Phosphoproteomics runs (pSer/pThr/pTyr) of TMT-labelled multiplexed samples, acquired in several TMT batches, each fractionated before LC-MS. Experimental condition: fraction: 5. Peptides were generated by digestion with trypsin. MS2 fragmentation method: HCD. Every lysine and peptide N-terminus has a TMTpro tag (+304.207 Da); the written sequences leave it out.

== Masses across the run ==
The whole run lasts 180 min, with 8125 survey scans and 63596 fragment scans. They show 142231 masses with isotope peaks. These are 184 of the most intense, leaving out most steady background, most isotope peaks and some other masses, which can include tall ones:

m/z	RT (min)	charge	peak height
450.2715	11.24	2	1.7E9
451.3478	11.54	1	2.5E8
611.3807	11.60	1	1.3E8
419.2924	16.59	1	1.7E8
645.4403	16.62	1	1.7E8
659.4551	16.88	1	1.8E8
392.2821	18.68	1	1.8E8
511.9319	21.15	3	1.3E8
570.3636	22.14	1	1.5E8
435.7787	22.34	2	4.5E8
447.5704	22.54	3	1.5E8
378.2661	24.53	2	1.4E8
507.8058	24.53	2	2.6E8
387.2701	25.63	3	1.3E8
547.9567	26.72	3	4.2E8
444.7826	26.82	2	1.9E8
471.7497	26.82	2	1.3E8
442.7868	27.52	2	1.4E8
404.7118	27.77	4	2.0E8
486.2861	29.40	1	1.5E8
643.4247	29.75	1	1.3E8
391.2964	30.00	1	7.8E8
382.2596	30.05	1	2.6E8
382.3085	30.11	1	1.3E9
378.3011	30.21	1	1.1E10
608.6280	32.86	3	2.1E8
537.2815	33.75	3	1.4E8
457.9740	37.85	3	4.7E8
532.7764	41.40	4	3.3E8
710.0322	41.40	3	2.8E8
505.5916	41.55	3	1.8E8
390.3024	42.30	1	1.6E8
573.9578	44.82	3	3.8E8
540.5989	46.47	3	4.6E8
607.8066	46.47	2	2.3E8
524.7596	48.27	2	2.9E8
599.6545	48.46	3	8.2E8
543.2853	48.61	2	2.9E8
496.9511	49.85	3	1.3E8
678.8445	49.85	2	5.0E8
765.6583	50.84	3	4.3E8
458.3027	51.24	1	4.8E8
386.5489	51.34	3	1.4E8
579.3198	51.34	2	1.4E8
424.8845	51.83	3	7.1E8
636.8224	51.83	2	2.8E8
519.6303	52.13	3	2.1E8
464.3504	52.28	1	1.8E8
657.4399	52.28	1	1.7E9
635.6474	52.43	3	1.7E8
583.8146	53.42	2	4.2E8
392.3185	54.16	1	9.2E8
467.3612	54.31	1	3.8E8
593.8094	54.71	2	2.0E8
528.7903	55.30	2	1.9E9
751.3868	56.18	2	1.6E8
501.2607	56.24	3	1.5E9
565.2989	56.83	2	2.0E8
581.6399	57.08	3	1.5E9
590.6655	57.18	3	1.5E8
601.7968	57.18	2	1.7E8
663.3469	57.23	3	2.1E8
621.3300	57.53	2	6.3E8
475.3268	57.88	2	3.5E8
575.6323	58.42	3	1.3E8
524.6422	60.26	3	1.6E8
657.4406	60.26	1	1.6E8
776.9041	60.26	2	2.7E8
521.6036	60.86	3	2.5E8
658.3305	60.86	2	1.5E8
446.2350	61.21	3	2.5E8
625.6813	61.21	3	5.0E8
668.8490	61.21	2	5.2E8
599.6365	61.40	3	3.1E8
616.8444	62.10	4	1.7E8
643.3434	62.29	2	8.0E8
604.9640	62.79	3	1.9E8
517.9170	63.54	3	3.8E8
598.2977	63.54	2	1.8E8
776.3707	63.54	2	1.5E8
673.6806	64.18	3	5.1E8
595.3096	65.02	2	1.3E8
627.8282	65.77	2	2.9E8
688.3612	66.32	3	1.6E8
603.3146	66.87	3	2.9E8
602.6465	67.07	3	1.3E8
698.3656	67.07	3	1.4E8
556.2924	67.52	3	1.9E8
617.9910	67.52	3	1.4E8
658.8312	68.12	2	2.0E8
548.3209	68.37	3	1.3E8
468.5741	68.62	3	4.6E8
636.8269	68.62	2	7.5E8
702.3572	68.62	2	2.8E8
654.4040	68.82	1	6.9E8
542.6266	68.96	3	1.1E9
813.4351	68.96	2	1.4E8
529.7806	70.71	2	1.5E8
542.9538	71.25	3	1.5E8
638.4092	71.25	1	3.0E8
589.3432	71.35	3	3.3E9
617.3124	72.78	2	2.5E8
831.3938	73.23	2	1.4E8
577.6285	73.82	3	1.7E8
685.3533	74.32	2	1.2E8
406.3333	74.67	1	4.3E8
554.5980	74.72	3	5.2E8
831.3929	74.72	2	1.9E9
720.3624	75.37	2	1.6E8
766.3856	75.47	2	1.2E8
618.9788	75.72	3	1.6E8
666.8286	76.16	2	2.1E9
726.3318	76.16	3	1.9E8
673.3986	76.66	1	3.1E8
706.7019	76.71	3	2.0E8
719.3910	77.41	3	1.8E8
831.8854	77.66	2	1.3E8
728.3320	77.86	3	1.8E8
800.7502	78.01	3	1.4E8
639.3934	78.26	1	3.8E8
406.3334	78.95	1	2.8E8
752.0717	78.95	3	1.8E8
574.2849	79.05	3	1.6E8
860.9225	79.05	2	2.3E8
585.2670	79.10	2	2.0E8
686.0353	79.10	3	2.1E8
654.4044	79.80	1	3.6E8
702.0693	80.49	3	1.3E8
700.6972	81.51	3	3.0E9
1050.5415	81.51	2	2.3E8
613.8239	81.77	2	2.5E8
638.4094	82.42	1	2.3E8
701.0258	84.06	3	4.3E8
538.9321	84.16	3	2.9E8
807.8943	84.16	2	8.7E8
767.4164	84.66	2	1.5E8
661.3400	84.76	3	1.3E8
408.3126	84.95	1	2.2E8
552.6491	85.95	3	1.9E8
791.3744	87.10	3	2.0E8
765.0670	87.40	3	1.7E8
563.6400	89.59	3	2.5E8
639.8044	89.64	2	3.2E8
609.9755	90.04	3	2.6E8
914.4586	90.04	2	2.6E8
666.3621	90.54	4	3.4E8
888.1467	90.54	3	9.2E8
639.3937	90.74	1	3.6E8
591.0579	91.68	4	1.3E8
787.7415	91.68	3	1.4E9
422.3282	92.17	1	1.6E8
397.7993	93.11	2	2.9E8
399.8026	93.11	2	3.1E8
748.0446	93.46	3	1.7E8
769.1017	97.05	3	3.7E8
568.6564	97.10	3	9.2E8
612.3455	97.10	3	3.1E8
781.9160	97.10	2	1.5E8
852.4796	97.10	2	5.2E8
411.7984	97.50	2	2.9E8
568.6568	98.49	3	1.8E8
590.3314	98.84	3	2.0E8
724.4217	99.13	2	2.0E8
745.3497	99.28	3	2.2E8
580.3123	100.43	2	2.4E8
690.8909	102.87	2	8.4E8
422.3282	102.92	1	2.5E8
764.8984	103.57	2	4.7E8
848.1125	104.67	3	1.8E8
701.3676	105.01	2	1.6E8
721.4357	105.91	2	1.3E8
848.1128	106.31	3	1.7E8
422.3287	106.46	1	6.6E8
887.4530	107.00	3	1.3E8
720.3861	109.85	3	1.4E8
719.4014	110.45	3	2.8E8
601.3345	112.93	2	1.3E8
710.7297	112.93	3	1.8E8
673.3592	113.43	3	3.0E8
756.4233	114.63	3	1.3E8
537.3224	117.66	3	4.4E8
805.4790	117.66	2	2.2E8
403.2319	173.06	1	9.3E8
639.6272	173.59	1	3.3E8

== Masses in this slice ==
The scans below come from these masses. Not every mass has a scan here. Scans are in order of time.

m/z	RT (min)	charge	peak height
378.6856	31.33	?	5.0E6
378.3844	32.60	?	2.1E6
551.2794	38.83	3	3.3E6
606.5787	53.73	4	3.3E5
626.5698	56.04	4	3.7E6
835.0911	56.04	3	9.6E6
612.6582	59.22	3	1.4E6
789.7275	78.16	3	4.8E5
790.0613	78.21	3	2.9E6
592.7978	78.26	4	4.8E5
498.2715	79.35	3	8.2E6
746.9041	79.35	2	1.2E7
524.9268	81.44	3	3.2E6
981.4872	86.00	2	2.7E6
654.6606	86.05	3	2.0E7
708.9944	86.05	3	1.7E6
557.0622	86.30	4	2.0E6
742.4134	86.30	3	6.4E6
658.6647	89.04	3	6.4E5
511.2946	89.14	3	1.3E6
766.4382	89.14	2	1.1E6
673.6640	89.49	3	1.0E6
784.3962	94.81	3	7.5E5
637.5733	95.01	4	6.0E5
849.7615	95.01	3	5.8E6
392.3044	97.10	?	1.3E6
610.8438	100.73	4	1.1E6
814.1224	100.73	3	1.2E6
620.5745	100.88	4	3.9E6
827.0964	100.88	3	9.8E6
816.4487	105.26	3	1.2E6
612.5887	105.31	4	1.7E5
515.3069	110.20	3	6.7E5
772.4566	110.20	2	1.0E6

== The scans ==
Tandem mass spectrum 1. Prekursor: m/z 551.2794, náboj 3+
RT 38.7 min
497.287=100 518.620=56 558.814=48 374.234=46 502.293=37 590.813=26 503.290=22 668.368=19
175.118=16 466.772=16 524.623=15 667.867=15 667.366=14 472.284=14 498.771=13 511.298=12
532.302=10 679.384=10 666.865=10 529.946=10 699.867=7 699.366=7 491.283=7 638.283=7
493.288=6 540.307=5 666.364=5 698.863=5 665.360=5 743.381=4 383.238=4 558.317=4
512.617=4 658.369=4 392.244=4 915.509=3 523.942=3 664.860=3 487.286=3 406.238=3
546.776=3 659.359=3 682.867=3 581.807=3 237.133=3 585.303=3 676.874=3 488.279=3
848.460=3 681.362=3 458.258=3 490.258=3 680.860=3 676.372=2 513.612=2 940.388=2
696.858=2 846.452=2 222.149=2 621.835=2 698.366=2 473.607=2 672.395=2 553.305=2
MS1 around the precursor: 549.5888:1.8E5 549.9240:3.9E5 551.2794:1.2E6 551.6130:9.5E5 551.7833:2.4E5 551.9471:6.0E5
Call: S[+79.9663]PSPRPNM[+15.9949]PIR
Estimated confidence: 65%
Competing matches: SPS[+79.9663]PRPNM[+15.9949]PIR [35%]
The peaks do not settle the modification site.
Labelled peaks (first sequence): precursor-H3PO4+++ 518.620; y10-CH4SO++ 558.814; y10++ 590.813; y1 175.118; y8-CH4SO++ 466.772; y8++ 498.771; y6-CH4SO 679.384; precursor-CH4SO+++ 529.946; b3-H2O 638.283; y6 743.381; b3-H3PO4 558.317; b5-H3PO4++ 406.238; y10-H2O++ 581.807; b8-H3PO4++ 585.303; y8-NH3++ 490.258

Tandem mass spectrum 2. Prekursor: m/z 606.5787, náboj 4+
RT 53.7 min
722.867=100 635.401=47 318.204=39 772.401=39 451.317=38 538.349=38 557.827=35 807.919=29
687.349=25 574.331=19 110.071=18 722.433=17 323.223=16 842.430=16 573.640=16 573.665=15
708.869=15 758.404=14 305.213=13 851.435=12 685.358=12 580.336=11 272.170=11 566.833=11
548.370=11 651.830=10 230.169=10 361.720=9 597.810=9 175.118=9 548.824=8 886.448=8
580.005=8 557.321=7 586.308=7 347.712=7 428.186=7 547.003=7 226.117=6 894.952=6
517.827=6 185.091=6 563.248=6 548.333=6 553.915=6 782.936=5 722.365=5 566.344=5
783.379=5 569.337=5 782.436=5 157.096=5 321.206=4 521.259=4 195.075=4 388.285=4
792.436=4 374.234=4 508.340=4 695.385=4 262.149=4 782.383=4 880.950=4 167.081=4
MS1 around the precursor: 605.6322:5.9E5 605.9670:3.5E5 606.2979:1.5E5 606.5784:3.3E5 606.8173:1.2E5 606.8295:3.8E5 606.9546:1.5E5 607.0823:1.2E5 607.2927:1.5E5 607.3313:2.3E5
Call: GEATAERPGEAAVASSPSK
Estimated confidence: 99%
Competing matches: none
Labelled peaks: b12++ 722.867; y3 635.401; y3++ 318.204; b13++ 772.401; y1 451.317; y2 538.349; b14++ 807.919; b11++ 687.349; y4 722.433; b15-H2O++ 842.430; cleaved tag 305.213; b15++ 851.435; b10++ 651.830; y4++ 361.720; b16++ 894.952; int. SP 185.091; int. SP-CO 157.096; y5-NH3 792.436; int. SP-H2O 167.081

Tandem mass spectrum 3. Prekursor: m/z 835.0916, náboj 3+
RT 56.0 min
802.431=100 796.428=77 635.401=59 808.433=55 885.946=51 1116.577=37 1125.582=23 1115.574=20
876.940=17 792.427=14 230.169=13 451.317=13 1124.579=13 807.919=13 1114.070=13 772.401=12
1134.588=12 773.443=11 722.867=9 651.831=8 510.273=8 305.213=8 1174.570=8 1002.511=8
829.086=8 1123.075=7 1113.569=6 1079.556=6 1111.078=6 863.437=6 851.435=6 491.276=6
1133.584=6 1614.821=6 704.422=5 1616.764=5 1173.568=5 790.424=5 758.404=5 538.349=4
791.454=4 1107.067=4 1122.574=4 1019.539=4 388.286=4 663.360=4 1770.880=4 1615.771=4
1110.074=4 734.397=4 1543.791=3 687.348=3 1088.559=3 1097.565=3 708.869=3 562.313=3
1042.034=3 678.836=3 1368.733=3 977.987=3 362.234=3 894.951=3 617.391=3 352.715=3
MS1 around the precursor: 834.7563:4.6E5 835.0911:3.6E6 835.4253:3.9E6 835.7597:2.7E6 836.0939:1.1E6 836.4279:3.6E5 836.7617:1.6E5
Relative to scan 2, the neutral mass is about 79.97 Da heavier. Recurring here: that scan's b11++, b12++, b13++, b14++, b15++, y1, y2 and y3.
Call: GEATAERPGEAAVASS[+79.9663]PSK
Estimated confidence: 99%
Competing matches: none
Labelled peaks: precursor-H3PO4+++ 802.431; y3 635.401; b16-H3PO4++ 885.946; y1 451.317; b14++ 807.919; b13++ 772.401; b12++ 722.867; b10++ 651.831; b7++ 510.273; cleaved tag 305.213; b7-NH3 1002.511; precursor-H2O+++ 829.086; b6 863.437; b15++ 851.435; b2 491.276; b14 1614.821; y4-H3PO4 704.422; y2 538.349; y5-H3PO4 791.454; b7 1019.539; b4 663.360; b16-H3PO4 1770.880; b5 734.397; b13 1543.791; b11++ 687.348; b3 562.313; b11-NH3++ 678.836; b18-H3PO4++ 977.987; b1 362.234; y3-H2O 617.391; y4-H3PO4++ 352.715

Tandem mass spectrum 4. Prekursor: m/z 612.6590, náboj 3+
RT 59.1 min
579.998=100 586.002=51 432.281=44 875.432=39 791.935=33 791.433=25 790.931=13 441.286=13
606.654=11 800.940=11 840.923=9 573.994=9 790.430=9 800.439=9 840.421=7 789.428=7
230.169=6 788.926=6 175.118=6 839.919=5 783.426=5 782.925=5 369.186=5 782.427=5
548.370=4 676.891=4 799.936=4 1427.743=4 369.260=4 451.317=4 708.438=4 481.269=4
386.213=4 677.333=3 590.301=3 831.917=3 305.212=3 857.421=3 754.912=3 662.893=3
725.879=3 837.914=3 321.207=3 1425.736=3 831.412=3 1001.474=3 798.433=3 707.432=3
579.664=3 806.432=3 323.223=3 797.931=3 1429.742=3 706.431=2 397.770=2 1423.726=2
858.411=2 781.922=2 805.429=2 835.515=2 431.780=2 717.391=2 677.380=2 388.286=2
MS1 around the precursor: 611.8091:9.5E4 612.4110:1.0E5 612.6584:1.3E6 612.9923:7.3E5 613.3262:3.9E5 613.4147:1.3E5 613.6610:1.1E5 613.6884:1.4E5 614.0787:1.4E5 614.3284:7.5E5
Call: KGS[+79.9663]PTSGFPNR
Estimated confidence: 99%
Competing matches: none
Labelled peaks: precursor-H3PO4+++ 579.998; b3-H3PO4++ 432.281; y8 875.432; precursor-H2O+++ 606.654; y1 175.118; y3-NH3 369.186; b8-H3PO4++ 676.891; b1++ 369.260; b3++ 481.269; y3 386.213; y6 677.333; y5 590.301; cleaved tag 305.212; y8-H2O 857.421; b8++ 725.879; y10-H3PO4 1001.474; b2++ 397.770; y8-NH3 858.411

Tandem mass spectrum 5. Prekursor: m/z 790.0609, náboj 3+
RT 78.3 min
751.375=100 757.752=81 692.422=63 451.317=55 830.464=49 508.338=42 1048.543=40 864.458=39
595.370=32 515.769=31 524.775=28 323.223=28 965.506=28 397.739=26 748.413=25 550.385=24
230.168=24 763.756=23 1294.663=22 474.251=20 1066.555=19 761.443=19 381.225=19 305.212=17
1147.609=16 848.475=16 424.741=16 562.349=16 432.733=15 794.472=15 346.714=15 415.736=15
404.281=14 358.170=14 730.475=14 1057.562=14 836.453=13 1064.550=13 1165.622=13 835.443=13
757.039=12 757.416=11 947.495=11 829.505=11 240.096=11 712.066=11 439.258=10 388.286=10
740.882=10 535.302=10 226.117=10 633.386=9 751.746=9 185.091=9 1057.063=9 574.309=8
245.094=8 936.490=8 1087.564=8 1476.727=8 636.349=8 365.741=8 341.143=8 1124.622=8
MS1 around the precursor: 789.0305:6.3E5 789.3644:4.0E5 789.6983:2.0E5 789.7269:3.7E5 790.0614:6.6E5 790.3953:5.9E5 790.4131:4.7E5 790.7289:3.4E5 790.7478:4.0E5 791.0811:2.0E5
Call: VSAADSTQVDGGT[+79.9663]PM[+15.9949]VK selected as M+1
Estimated confidence: 99%
Competing matches: none
Labelled peaks: y1 451.317; y4++ 397.739; b5 748.413; y2 550.385; cleaved tag 305.212; b3 562.349; y4 794.472; b1 404.281; y4-CH4SO 730.475; b6 M+1 836.453; b8 1064.550; b6 835.443; y5-H3PO4++ 439.258; b4 633.386; b7 936.490; y4-CH4SO++ 365.741
Apparently also in the isolation window: TETDITTVEQS[+79.9663]SPSGK, charge 3, m/z 790.06; its peaks: y2 508.338; b2 535.302; y3 595.370; b3 636.349; y4 692.422; b4 751.375; b5 864.458; b6 965.506; b7 1066.555; b8 1165.622; b9 1294.663

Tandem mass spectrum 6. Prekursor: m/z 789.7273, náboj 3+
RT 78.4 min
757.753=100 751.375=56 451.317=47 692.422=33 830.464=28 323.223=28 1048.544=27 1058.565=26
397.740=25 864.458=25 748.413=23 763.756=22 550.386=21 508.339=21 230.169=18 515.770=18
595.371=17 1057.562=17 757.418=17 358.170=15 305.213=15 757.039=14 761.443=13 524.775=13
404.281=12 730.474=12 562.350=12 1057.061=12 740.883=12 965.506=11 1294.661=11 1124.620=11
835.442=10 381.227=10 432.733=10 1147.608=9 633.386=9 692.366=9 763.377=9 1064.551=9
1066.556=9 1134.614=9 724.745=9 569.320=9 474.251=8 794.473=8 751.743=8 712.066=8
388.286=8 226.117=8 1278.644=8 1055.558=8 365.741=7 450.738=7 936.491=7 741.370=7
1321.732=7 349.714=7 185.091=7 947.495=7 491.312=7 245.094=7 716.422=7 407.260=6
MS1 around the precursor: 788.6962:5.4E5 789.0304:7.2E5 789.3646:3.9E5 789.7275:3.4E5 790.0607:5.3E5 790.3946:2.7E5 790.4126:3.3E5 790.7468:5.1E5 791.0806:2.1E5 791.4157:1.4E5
Call: VSAADSTQVDGGT[+79.9663]PM[+15.9949]VK
Estimated confidence: 99%
Competing matches: none
Labelled peaks: y1 451.317; y4++ 397.740; b5 748.413; y2 550.386; cleaved tag 305.213; b1 404.281; y4-CH4SO 730.474; b3 562.350; b6 835.442; b4 633.386; b8 1064.551; y4 794.473; b10 1278.644; y4-CH4SO++ 365.741; b7 936.491; b2 491.312

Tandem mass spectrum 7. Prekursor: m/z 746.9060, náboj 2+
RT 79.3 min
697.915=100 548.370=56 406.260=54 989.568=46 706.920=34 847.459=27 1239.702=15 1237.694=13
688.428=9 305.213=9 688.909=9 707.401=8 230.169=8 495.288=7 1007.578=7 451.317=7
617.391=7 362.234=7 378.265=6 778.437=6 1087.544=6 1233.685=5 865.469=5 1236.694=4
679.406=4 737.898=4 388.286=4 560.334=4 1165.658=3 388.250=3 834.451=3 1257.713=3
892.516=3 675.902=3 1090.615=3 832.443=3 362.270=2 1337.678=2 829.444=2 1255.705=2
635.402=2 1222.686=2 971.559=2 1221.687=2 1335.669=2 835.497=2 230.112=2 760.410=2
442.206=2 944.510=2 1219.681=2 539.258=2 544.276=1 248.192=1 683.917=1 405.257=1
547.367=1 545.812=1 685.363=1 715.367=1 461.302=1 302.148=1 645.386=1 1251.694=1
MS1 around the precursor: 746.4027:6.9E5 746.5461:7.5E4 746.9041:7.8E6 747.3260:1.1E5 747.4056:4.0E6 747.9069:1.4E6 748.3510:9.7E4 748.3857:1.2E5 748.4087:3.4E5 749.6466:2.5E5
Call: TPGFAS[+79.9663]PK
Estimated confidence: 99%
Competing matches: none
Labelled peaks: precursor-H3PO4++ 697.915; y2 548.370; b1 406.260; y7-H3PO4 989.568; b6-H3PO4 847.459; y4-H3PO4 688.428; cleaved tag 305.213; b4 707.401; y7-H3PO4++ 495.288; y1 451.317; y3-H3PO4 617.391; a1 378.265; b5 778.437; y7 1087.544; a4 679.406; precursor-H2O++ 737.898; b3 560.334; y6-H3PO4 892.516; y5-H3PO4 835.497; b7-H3PO4 944.510; y7++ 544.276; y3 715.367; int. PGF 302.148

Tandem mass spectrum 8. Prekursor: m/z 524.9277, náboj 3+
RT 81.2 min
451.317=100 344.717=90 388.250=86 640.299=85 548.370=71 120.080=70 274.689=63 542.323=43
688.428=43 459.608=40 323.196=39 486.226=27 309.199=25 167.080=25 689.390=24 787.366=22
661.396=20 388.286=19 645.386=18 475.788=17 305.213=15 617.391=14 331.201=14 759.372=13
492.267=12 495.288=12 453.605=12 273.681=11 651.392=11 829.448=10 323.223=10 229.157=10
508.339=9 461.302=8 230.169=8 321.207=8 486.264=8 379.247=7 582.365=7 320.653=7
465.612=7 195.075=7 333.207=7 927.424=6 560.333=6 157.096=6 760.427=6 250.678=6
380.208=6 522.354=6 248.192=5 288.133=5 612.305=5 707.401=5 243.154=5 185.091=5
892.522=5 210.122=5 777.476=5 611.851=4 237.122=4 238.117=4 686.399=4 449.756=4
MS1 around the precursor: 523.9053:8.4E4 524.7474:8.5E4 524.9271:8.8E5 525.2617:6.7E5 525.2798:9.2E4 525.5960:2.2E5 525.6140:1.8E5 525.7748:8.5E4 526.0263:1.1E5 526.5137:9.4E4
Against scan 7, this peptide measures about 79.96 Da heavier. Shared peaks include scan 7's y1 and y2. Moved by the same mass: scan 7's b1 to 486.226, b3 to 640.299, b4 to 787.366.
Call: T[+79.9663]PGFAS[+79.9663]PK
Estimated confidence: 99%
Competing matches: none
Labelled peaks: y1 451.317; y4-H3PO4++ 344.717; b3 640.299; y2 548.370; imm(F) 120.080; y2++ 274.689; b3-H3PO4 542.323; y4-H3PO4 688.428; b1 486.226; y3-H3PO4++ 309.199; b4-H3PO4 689.390; b4 787.366; cleaved tag 305.213; y3-H3PO4 617.391; a4 759.372; precursor-H3PO4+++ 492.267; y7-H3PO4++ 495.288; b6-H3PO4 927.424; b5-H3PO4 760.427; a3 612.305; y6-H3PO4 892.522

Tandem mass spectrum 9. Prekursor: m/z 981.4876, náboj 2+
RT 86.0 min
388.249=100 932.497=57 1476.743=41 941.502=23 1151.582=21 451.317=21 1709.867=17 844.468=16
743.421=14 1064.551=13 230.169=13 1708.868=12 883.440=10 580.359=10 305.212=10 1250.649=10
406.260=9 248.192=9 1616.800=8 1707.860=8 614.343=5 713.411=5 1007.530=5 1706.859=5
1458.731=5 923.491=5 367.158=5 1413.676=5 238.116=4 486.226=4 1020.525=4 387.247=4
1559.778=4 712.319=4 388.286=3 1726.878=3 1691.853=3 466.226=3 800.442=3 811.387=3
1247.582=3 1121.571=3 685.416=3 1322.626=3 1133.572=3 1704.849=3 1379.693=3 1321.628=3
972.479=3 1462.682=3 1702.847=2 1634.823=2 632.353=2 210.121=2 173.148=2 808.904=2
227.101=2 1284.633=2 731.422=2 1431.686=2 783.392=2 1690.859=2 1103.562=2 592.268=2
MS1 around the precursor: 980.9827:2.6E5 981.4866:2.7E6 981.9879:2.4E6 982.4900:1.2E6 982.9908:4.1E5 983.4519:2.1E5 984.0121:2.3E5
Call: T[+79.9663]PEVSGYTYEK
Estimated confidence: 99%
Competing matches: none
Labelled peaks: precursor-H3PO4++ 932.497; y10 1476.743; y7 1151.582; y1 451.317; y4 844.468; y3 743.421; y6 1064.551; y2 580.359; cleaved tag 305.212; y8 1250.649; b3-H3PO4 614.343; b4-H3PO4 713.411; y5 1007.530; y10-H2O 1458.731; b10-H3PO4 1413.676; b1 486.226; b7-H3PO4 1020.525; b3 712.319; b5-H3PO4 800.442; b4 811.387; b8-H3PO4 1121.571; y7-H2O 1133.572; y9 1379.693; precursor-H2O++ 972.479; int. PE 227.101; b9-H3PO4 1284.633; a4 783.392

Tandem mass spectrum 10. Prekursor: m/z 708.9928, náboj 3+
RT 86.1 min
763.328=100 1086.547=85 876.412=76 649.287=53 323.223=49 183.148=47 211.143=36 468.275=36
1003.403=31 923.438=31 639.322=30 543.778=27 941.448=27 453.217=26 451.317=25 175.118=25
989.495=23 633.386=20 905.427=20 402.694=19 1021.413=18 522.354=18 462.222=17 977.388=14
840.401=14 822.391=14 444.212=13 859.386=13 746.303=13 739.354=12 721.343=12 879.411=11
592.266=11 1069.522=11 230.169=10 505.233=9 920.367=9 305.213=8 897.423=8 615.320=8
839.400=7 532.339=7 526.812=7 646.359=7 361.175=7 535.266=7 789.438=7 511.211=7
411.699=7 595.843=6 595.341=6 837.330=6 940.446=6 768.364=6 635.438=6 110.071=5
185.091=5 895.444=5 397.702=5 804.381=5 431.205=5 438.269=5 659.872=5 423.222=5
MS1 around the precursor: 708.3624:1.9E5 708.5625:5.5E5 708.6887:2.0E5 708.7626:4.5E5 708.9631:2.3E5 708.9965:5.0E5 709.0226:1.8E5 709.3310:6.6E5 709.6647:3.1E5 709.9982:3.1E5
Call: YSS[+79.9663]DTTPLLNGSSQDR
Estimated confidence: 60%
Competing matches: YS[+79.9663]SDTTPLLNGSSQDR [40%]
The peaks do not settle the modification site.
Labelled peaks (first sequence): y7 763.328; y10 1086.547; y8 876.412; y6 649.287; int. PL-CO 183.148; int. PL 211.143; b1 468.275; y10++ 543.778; b6-H3PO4 941.448; y1 175.118; y9 989.495; b6-H2O 1021.413; b5-H3PO4 840.401; y8-NH3 859.386; y7-NH3 746.303; b4-H3PO4 739.354; y5 592.266; y10-NH3 1069.522; y4 505.233; b5-H2O 920.367; cleaved tag 305.213; y10-NH3++ 535.266; b4 837.330; int. PLLN 438.269

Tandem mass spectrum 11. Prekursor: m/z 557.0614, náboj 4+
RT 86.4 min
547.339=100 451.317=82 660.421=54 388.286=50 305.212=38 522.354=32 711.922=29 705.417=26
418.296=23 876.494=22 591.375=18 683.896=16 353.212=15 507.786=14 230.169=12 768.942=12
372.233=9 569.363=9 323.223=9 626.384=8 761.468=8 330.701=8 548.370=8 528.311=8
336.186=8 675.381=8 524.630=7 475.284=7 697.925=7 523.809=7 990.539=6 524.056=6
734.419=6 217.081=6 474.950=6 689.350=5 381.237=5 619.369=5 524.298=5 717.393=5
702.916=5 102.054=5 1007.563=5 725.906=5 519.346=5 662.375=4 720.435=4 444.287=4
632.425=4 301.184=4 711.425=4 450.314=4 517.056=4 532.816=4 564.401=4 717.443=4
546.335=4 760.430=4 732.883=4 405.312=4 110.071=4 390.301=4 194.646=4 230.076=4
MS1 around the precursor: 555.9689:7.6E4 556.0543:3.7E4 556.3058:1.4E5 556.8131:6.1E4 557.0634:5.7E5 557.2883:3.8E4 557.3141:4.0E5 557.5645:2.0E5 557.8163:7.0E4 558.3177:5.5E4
Call: LEITDNKNS[+79.9663]AK
Estimated confidence: 99%
Competing matches: none
Labelled peaks: b2 547.339; y1 451.317; b3 660.421; cleaved tag 305.212; y2 522.354; b7++ 711.922; y4-H3PO4 705.417; b1 418.296; b5 876.494; y3-H3PO4 591.375; y7-H3PO4++ 683.896; y4-H3PO4++ 353.212; b8++ 768.942; y5-H3PO4++ 569.363; y6-H3PO4++ 626.384; b4 761.468; b6 990.539; y8-H3PO4++ 734.419; int. TD 217.081; y3 689.350; b7-H2O++ 702.916; imm(E) 102.054; a2 519.346; int. DNK 662.375; a3 632.425; b8-NH3++ 760.430; y7++ 732.883; a1 390.301; int. DN 230.076

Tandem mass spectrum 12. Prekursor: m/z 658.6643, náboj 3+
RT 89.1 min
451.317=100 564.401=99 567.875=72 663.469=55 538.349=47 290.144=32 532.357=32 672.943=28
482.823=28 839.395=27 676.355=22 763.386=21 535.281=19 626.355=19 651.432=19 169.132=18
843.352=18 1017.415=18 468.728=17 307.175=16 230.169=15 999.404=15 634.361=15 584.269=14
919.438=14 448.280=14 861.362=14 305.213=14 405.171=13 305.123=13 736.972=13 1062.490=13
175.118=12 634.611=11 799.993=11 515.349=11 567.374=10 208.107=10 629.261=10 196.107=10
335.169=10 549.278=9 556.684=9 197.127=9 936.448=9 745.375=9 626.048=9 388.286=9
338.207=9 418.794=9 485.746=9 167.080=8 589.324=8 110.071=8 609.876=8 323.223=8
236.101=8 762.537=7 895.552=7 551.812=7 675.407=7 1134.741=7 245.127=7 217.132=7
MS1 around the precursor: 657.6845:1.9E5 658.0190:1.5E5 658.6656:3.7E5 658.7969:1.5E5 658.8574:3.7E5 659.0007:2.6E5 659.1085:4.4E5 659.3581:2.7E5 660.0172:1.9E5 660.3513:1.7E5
Call: TNS[+79.9663]SSSS[+79.9663]PVVLK
Estimated confidence: 45%
Competing matches: T[+79.9663]NSSSSS[+79.9663]PVVLK [30%]; TNSS[+79.9663]SSS[+79.9663]PVVLK [10%]
The peaks do not settle the modification site.
Labelled peaks (first sequence): y1 451.317; y2 564.401; y3 663.469; b4-H3PO4 676.355; b5-H3PO4 763.386; b5-H2O 843.352; b7-H3PO4 1017.415; b5 861.362; cleaved tag 305.213; b3-H3PO4 589.324; y4 762.537

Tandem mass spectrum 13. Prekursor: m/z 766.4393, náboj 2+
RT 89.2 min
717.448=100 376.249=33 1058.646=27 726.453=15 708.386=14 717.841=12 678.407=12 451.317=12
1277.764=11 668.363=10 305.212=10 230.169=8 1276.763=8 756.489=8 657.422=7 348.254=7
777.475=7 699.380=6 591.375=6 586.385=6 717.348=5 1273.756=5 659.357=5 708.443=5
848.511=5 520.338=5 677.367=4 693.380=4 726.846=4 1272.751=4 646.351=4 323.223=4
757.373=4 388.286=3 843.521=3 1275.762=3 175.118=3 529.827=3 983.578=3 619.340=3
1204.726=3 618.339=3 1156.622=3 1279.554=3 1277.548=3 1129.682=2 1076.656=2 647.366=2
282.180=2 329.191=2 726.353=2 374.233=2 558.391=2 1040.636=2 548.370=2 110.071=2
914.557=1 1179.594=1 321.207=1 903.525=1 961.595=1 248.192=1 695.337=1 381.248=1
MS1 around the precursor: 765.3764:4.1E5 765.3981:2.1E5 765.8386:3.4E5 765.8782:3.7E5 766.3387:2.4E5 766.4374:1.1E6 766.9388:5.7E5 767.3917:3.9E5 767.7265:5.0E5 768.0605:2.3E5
Call: APLAVSAS[+79.9663]K
Estimated confidence: 99%
Competing matches: none
Labelled peaks: precursor-H3PO4++ 717.448; b1 376.249; y8-H3PO4 1058.646; y4-H3PO4 678.407; y1 451.317; cleaved tag 305.212; b5 756.489; b4 657.422; a1 348.254; y5-H3PO4 777.475; y3-H3PO4 591.375; b3 586.385; y6-H3PO4 848.511; y2-H3PO4 520.338; b6 843.521; y8-H3PO4++ 529.827; b8-H3PO4 983.578; y8 1156.622; int. PLA 282.180; a3 558.391; b7 914.557; y7-H3PO4 961.595; int. PLAV 381.248

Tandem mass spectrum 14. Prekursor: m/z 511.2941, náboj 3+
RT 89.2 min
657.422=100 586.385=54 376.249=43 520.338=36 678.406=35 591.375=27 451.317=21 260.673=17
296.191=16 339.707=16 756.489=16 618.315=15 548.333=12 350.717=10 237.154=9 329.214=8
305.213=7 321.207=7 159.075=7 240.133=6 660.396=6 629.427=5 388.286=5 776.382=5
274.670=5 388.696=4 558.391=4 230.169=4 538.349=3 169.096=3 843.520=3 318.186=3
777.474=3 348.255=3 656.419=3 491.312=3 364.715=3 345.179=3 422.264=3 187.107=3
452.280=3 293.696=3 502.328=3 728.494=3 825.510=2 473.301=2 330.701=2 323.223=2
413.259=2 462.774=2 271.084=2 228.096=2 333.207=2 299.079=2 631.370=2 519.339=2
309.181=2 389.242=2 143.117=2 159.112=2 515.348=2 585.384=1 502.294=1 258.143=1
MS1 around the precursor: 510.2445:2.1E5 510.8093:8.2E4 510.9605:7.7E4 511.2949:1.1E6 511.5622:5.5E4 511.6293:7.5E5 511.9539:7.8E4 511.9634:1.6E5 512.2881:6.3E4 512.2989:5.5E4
The same neutral mass as scan 13, at another charge and at about the same time. The peaks in common include scan 13's b1, b3, b4, b5, b6 and y1.
Call: APLAVSAS[+79.9663]K
Estimated confidence: 99%
Competing matches: none
Labelled peaks: b4 657.422; b3 586.385; b1 376.249; y2-H3PO4 520.338; y4-H3PO4 678.406; y3-H3PO4 591.375; y1 451.317; y2-H3PO4++ 260.673; y3-H3PO4++ 296.191; y4-H3PO4++ 339.707; b5 756.489; y2 618.315; cleaved tag 305.213; int. SA 159.075; int. AVS-H2O 240.133; a4 629.427; y4 776.382; y4++ 388.696; a3 558.391; int. VS-H2O 169.096; b6 843.520; y5-H3PO4 777.474; a1 348.255; y3++ 345.179; int. VS 187.107; a5 728.494; b6-H2O 825.510; b2 473.301; y5-H3PO4++ 389.242; int. VS-CO 159.112; int. AVS 258.143

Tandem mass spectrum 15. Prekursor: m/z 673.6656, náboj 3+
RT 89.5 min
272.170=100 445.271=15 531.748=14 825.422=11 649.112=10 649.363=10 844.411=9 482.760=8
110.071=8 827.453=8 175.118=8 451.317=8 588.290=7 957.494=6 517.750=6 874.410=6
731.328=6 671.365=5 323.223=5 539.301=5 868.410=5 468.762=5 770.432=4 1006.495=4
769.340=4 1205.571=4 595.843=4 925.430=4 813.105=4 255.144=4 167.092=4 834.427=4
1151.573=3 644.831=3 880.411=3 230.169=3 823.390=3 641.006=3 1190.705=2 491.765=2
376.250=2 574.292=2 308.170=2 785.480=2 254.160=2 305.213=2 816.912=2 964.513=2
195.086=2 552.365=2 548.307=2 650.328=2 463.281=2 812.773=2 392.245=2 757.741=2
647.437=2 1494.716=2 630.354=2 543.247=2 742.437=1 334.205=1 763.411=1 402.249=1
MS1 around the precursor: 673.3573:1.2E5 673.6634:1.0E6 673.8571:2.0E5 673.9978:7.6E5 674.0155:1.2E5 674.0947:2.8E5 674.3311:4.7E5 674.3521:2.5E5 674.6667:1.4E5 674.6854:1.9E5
Call: AS[+79.9663]PEVGHLLSQEDPR
Estimated confidence: 98%
Competing matches: none
Labelled peaks: y2 272.170; b2-H3PO4 445.271; b7++ 531.748; b13-H3PO4++ 825.422; y7 844.411; b7-H3PO4++ 482.760; imm(H) 110.071; b6-H3PO4 827.453; y1 175.118; b8++ 588.290; y8 957.494; b13++ 874.410; y6 731.328; b4-H3PO4 671.365; b8-H3PO4++ 539.301; b5 868.410; b5-H3PO4 770.432; b4 769.340; b9-H3PO4++ 595.843; b6 925.430; y2-NH3 255.144; int. GH-CO 167.092; y10 1151.573; b9++ 644.831; precursor-H3PO4+++ 641.006; b1 376.250; int. GHL 308.170; y2-H2O 254.160; cleaved tag 305.213; b7-H3PO4 964.513; int. GH 195.086; b2 543.247

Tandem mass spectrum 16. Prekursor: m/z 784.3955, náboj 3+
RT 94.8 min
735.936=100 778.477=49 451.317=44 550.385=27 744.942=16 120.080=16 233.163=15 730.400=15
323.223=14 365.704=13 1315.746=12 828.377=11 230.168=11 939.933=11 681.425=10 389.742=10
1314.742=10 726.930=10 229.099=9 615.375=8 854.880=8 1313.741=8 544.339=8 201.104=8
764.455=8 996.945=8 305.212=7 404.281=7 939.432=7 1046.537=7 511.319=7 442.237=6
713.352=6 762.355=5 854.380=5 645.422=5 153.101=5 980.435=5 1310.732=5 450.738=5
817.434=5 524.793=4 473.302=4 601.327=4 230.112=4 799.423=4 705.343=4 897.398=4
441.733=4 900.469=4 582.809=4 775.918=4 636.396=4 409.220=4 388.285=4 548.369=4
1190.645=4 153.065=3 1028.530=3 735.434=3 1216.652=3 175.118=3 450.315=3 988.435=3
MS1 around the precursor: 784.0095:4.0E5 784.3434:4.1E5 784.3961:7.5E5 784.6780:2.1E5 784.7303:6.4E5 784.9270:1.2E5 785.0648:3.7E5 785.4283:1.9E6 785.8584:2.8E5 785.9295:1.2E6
Against scan 6, the neutral mass is about 16.00 Da lighter. Shared peaks include scan 6's b1, y1 and y2. Shifted by that mass, divided by the ion's charge: scan 6's y4 to 778.477, y4++ to 389.742.
Call: VS[+79.9663]AADSTQVDGGTPMVK
Estimated confidence: 98%
Competing matches: none
Labelled peaks: y4 778.477; y1 451.317; y2 550.385; b5-H3PO4 730.400; b5 828.377; y3 681.425; y4++ 389.742; b4-H3PO4 615.375; b3-H3PO4 544.339; cleaved tag 305.212; b1 404.281; b8-H3PO4 1046.537; b4 713.352; b6-H3PO4 817.434; b2-H3PO4 473.302; b6-H2O 897.398; y9-NH3 1190.645

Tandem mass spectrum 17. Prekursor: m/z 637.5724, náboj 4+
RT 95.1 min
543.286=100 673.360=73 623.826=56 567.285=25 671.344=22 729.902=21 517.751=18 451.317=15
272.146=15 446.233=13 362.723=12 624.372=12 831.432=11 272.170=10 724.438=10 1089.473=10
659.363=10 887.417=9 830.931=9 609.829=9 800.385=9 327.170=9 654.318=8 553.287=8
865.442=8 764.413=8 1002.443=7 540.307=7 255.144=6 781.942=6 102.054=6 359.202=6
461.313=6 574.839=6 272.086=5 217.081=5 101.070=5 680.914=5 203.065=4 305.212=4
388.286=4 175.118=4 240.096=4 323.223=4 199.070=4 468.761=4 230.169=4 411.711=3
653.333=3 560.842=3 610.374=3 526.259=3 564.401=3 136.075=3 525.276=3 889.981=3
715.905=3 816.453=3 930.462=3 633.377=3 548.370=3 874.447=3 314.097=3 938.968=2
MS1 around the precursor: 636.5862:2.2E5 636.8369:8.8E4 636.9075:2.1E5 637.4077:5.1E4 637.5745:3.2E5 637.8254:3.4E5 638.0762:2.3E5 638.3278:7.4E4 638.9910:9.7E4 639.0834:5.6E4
Call: RPPS[+79.9663]PDVIVLSDSEQPSSPR
Estimated confidence: 95%
Competing matches: none
Labelled peaks: y5 543.286; b9++ 673.360; b8++ 623.826; b7++ 567.285; y6 671.344; b10++ 729.902; b6++ 517.751; y5++ 272.146; y4 446.233; b4-H3PO4++ 362.723; b9-H3PO4++ 624.372; b12++ M+1 831.432; y2 272.170; b4-H3PO4 724.438; y10 1089.473; y8 887.417; b12++ 830.931; y7 800.385; y6-H2O++ 327.170; y6-NH3 654.318; b13-H2O++ 865.442; b11-H2O++ 764.413; y9 1002.443; y2-NH3 255.144; b12-H3PO4++ 781.942; imm(E) 102.054; y3 359.202; b1 461.313; b8-H3PO4++ 574.839; int. SE 217.081; imm(Q) 101.070; b10-H3PO4++ 680.914; int. SD 203.065; cleaved tag 305.212; y1 175.118; int. SE-H2O 199.070; b6-H3PO4++ 468.761; b4++ 411.711; y6-H2O 653.333; y5-NH3 526.259; y5-H2O 525.276; b14-H3PO4++ 889.981; b14-NH3++ 930.462; b13++ 874.447; b14++ 938.968

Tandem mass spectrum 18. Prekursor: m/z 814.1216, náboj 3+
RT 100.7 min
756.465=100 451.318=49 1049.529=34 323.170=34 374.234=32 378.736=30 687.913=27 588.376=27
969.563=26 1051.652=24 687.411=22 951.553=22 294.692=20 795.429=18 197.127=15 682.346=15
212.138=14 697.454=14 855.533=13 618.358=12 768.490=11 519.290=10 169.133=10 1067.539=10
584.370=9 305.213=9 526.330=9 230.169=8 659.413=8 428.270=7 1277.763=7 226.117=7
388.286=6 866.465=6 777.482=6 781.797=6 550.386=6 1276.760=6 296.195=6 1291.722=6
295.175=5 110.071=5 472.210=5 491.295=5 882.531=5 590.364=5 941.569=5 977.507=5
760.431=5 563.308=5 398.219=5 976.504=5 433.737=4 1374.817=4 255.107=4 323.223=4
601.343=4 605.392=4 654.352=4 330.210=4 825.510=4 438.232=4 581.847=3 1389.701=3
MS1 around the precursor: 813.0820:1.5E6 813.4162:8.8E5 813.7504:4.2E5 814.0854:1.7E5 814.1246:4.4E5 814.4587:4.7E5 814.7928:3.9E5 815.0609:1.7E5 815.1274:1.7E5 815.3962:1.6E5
Call: S[+79.9663]PLLAGGSPPQPVVPAHK
Estimated confidence: 99%
Competing matches: none
Labelled peaks: y4 756.465; y1 451.318; b8-H2O 1049.529; int. PPQ 323.170; y4++ 378.736; y10++ M+1 687.913; y2 588.376; b8-H3PO4 969.563; y7 1051.652; y10++ 687.411; y2++ 294.692; b4 795.429; int. PV 197.127; b3 682.346; b4-H3PO4 697.454; y5 855.533; int. PPQPVV 618.358; b5-H3PO4 768.490; int. PPQPV 519.290; int. PV-CO 169.133; b8 1067.539; b3-H3PO4 584.370; cleaved tag 305.213; y7++ 526.330; y3 659.413; y5++ 428.270; y9 M+1 1277.763; int. PQ 226.117; b5 866.465; y9 1276.760; int. PVV 296.195; b11-H3PO4 1291.722; imm(H) 110.071; b1 472.210; b7-H3PO4 882.531; y8++ 590.364; int. PVVPAH 601.343; a3 654.352; y3++ 330.210; b6-H3PO4 825.510; y8-NH3++ 581.847; b11 1389.701

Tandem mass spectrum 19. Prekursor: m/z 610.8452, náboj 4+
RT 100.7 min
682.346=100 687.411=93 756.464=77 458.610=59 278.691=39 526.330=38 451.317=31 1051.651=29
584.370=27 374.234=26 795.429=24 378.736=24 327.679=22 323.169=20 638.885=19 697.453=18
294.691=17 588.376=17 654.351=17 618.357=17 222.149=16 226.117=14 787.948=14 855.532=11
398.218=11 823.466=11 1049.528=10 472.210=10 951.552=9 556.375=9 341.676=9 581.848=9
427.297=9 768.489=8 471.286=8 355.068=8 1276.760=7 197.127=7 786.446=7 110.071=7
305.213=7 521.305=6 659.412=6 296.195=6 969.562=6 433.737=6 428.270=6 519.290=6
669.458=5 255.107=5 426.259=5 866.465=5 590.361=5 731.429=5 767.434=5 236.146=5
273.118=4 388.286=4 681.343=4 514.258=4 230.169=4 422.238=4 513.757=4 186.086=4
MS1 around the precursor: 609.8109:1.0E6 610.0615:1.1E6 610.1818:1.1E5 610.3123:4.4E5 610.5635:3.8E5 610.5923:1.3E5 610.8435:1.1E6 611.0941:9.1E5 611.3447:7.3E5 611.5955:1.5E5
The same neutral mass as scan 18, at another charge and at about the same time. Shared peaks include scan 18's y4++, y5, y5++, y7, y7++, y8++, y9 and y10++.
Call: S[+79.9663]PLLAGGSPPQPVVPAHK
Estimated confidence: 99%
Competing matches: none
Labelled peaks: b3 682.346; y10++ 687.411; y4 756.464; y10+++ 458.610; y7++ 526.330; y1 451.317; y7 1051.651; b3-H3PO4 584.370; b4 795.429; y4++ 378.736; int. PPQ 323.169; y9++ 638.885; b4-H3PO4 697.453; y2++ 294.691; y2 588.376; a3 654.351; int. PPQPVV 618.357; int. PQ 226.117; y13++ 787.948; y5 855.532; y14++ 823.466; b8-H2O 1049.528; b1 472.210; y8-NH3++ 581.848; b5-H3PO4 768.489; b2-H3PO4 471.286; y9 1276.760; int. PV 197.127; imm(H) 110.071; cleaved tag 305.213; int. PQPVV 521.305; y3 659.412; int. PVV 296.195; b8-H3PO4 969.562; y5++ 428.270; int. PPQPV 519.290; y9+++ 426.259; b5 866.465; y8++ 590.361; a4 767.434; int. AGGS 273.118; int. PQPV 422.238; int. AGG 186.086

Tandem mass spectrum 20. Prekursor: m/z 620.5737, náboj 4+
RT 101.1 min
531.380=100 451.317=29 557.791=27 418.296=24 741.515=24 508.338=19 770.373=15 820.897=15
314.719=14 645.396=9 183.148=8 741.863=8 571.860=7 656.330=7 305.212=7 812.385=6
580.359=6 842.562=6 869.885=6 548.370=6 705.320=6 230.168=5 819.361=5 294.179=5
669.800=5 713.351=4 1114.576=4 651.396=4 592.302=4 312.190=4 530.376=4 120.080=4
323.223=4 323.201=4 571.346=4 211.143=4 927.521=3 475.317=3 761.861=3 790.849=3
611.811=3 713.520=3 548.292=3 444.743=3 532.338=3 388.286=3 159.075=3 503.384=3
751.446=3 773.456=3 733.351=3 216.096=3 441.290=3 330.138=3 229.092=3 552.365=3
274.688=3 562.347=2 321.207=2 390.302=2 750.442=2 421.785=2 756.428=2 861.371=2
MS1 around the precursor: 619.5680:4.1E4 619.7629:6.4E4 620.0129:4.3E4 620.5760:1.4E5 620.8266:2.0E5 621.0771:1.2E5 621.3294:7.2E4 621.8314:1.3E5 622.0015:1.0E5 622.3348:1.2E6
Call: LIPITGGNAGS[+79.9663]PEDQHGK
Estimated confidence: 99%
Competing matches: none
Labelled peaks: b2 531.380; y1 451.317; y7++ 557.791; b1 418.296; b4 741.515; y2 508.338; y13-H3PO4++ 770.373; y14-H3PO4++ 820.897; y3 645.396; int. IP-CO 183.148; y12-H3PO4++ 741.863; y10-H3PO4++ 656.330; cleaved tag 305.212; b5 842.562; y14++ 869.885; y10++ 705.320; y13++ 819.361; int. PIT-H2O 294.179; y9++ 669.800; y11-H3PO4++ 713.351; y7 1114.576; y8-H3PO4++ 592.302; int. PIT 312.190; y3++ 323.201; int. IP 211.143; y12++ 790.849; a4 713.520; y5++ 444.743; int. TG 159.075; a2 503.384; y4 773.456; int. TGG 216.096; int. TGGN 330.138; int. GGN 229.092; a1 390.302; y4-NH3 756.428; y14-NH3++ 861.371

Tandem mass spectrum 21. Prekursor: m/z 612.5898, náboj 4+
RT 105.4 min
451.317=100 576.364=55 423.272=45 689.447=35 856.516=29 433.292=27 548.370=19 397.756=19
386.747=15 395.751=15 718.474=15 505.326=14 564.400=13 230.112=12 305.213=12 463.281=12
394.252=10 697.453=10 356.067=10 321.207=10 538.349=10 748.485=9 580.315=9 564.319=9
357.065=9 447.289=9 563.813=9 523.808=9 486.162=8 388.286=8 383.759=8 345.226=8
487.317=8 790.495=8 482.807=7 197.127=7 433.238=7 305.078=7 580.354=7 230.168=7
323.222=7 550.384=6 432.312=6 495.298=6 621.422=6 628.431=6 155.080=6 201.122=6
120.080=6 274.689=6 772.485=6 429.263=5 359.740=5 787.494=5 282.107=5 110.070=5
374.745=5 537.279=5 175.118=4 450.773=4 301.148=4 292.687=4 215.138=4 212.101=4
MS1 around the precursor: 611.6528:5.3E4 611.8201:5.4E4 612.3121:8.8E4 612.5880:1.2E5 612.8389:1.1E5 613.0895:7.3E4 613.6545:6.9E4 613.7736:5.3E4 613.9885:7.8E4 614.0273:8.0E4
Call: SAIITQAGATGVTSS[+79.9663]PGIK
Estimated confidence: 95%
Competing matches: none
Labelled peaks: y1 451.317; b3 576.364; b4 689.447; a3 548.370; y4 718.474; y2 564.400; int. GAT 230.112; cleaved tag 305.213; b2 463.281; y5-H3PO4++ 394.252; b5 790.495; y3 621.422; b5-H2O 772.485; y4++ 359.740; y5-H3PO4 787.494; y7++ 537.279; int. TQA 301.148; int. GAT-H2O 212.101

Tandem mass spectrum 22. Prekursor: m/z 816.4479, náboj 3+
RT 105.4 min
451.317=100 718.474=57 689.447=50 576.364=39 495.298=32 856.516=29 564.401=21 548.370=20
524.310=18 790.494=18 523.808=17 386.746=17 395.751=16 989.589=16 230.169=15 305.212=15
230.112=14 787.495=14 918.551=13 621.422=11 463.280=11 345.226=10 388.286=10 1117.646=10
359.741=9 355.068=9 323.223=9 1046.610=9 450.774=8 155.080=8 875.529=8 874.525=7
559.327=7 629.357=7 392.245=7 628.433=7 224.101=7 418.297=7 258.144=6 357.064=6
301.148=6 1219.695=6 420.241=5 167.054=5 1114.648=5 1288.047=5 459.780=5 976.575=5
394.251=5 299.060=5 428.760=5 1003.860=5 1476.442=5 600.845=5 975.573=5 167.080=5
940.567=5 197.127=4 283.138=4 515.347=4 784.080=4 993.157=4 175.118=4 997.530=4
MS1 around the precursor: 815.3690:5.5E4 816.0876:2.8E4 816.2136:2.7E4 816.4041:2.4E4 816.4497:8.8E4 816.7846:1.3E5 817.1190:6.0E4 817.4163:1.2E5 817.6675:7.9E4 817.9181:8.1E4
Same neutral mass as scan 21, at another charge and at about the same time. Recurring here: that scan's b3, b4, b5, y1, y2, y3, y4 and y4++.
Call: SAIITQAGATGVTSS[+79.9663]PGIK
Estimated confidence: 95%
Competing matches: none
Labelled peaks: y1 451.317; y4 718.474; b4 689.447; b3 576.364; y2 564.401; a3 548.370; b5 790.494; b7 989.589; cleaved tag 305.212; int. TQ 230.112; y5-H3PO4 787.495; b6 918.551; y3 621.422; b2 463.280; b9 1117.646; y4++ 359.741; b8 1046.610; int. PG 155.080; y6-H3PO4 874.525; b1 392.245; int. TGV 258.144; int. TQA 301.148; y7-H3PO4 M+1 976.575; y5-H3PO4++ 394.251; y7-H3PO4 975.573; int. TQA-H2O 283.138

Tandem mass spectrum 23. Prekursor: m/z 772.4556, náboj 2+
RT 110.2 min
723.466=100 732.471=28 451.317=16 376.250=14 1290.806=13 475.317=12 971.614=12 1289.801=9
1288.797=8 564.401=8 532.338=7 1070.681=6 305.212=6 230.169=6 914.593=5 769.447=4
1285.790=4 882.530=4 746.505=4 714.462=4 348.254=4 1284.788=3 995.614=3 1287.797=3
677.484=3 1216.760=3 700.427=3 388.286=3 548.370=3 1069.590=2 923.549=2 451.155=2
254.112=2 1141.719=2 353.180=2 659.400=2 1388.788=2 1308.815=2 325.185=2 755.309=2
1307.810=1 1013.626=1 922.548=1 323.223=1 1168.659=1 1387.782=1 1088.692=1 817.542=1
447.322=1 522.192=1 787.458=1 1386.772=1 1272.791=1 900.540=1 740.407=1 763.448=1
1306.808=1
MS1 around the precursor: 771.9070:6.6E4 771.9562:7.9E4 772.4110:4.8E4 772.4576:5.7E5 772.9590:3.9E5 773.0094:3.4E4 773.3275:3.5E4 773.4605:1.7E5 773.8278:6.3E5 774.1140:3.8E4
Call: AVGPAS[+79.9663]ILK
Estimated confidence: 98%
Competing matches: none
Labelled peaks: precursor-H3PO4++ 723.466; y1 451.317; b1 376.250; b2 475.317; y7-H3PO4 971.614; y2 564.401; b3 532.338; y8-H3PO4 1070.681; cleaved tag 305.212; y6-H3PO4 914.593; b6-H3PO4 769.447; b7-H3PO4 882.530; y4-H3PO4 746.505; a1 348.254; b8-H3PO4 995.614; y3 677.484; b5 700.427; y7 1069.590; int. VGPA 325.185; y8 1168.659; y5-H3PO4 817.542; a2 447.322; precursor-H2O++ 763.448

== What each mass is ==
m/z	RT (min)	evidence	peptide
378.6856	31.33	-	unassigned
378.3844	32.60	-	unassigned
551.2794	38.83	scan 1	S[+79.9663]PSPRPNM[+15.9949]PIR (site uncertain)
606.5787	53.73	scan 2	GEATAERPGEAAVASSPSK
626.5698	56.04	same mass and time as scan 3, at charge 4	GEATAERPGEAAVASS[+79.9663]PSK
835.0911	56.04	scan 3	GEATAERPGEAAVASS[+79.9663]PSK
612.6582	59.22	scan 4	KGS[+79.9663]PTSGFPNR
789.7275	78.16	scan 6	VSAADSTQVDGGT[+79.9663]PM[+15.9949]VK
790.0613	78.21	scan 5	VSAADSTQVDGGT[+79.9663]PM[+15.9949]VK selected as M+1
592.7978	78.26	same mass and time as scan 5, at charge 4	VSAADSTQVDGGT[+79.9663]PM[+15.9949]VK selected as M+1
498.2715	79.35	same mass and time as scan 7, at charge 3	TPGFAS[+79.9663]PK
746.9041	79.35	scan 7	TPGFAS[+79.9663]PK
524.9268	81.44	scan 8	T[+79.9663]PGFAS[+79.9663]PK
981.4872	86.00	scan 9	T[+79.9663]PEVSGYTYEK
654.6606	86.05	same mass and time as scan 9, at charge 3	T[+79.9663]PEVSGYTYEK
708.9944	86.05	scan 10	YSS[+79.9663]DTTPLLNGSSQDR (site uncertain)
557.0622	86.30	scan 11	LEITDNKNS[+79.9663]AK
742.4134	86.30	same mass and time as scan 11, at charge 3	LEITDNKNS[+79.9663]AK
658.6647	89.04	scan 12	TNS[+79.9663]SSSS[+79.9663]PVVLK (site uncertain)
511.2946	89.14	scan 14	APLAVSAS[+79.9663]K
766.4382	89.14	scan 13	APLAVSAS[+79.9663]K
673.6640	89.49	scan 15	AS[+79.9663]PEVGHLLSQEDPR
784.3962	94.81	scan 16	VS[+79.9663]AADSTQVDGGTPMVK
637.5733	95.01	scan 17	RPPS[+79.9663]PDVIVLSDSEQPSSPR
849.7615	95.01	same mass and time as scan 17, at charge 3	RPPS[+79.9663]PDVIVLSDSEQPSSPR
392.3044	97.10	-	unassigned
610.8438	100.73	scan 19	S[+79.9663]PLLAGGSPPQPVVPAHK
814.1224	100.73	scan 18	S[+79.9663]PLLAGGSPPQPVVPAHK
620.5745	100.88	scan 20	LIPITGGNAGS[+79.9663]PEDQHGK
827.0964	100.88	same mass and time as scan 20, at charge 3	LIPITGGNAGS[+79.9663]PEDQHGK
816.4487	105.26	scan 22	SAIITQAGATGVTSS[+79.9663]PGIK
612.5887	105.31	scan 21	SAIITQAGATGVTSS[+79.9663]PGIK
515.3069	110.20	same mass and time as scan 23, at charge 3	AVGPAS[+79.9663]ILK
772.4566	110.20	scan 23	AVGPAS[+79.9663]ILK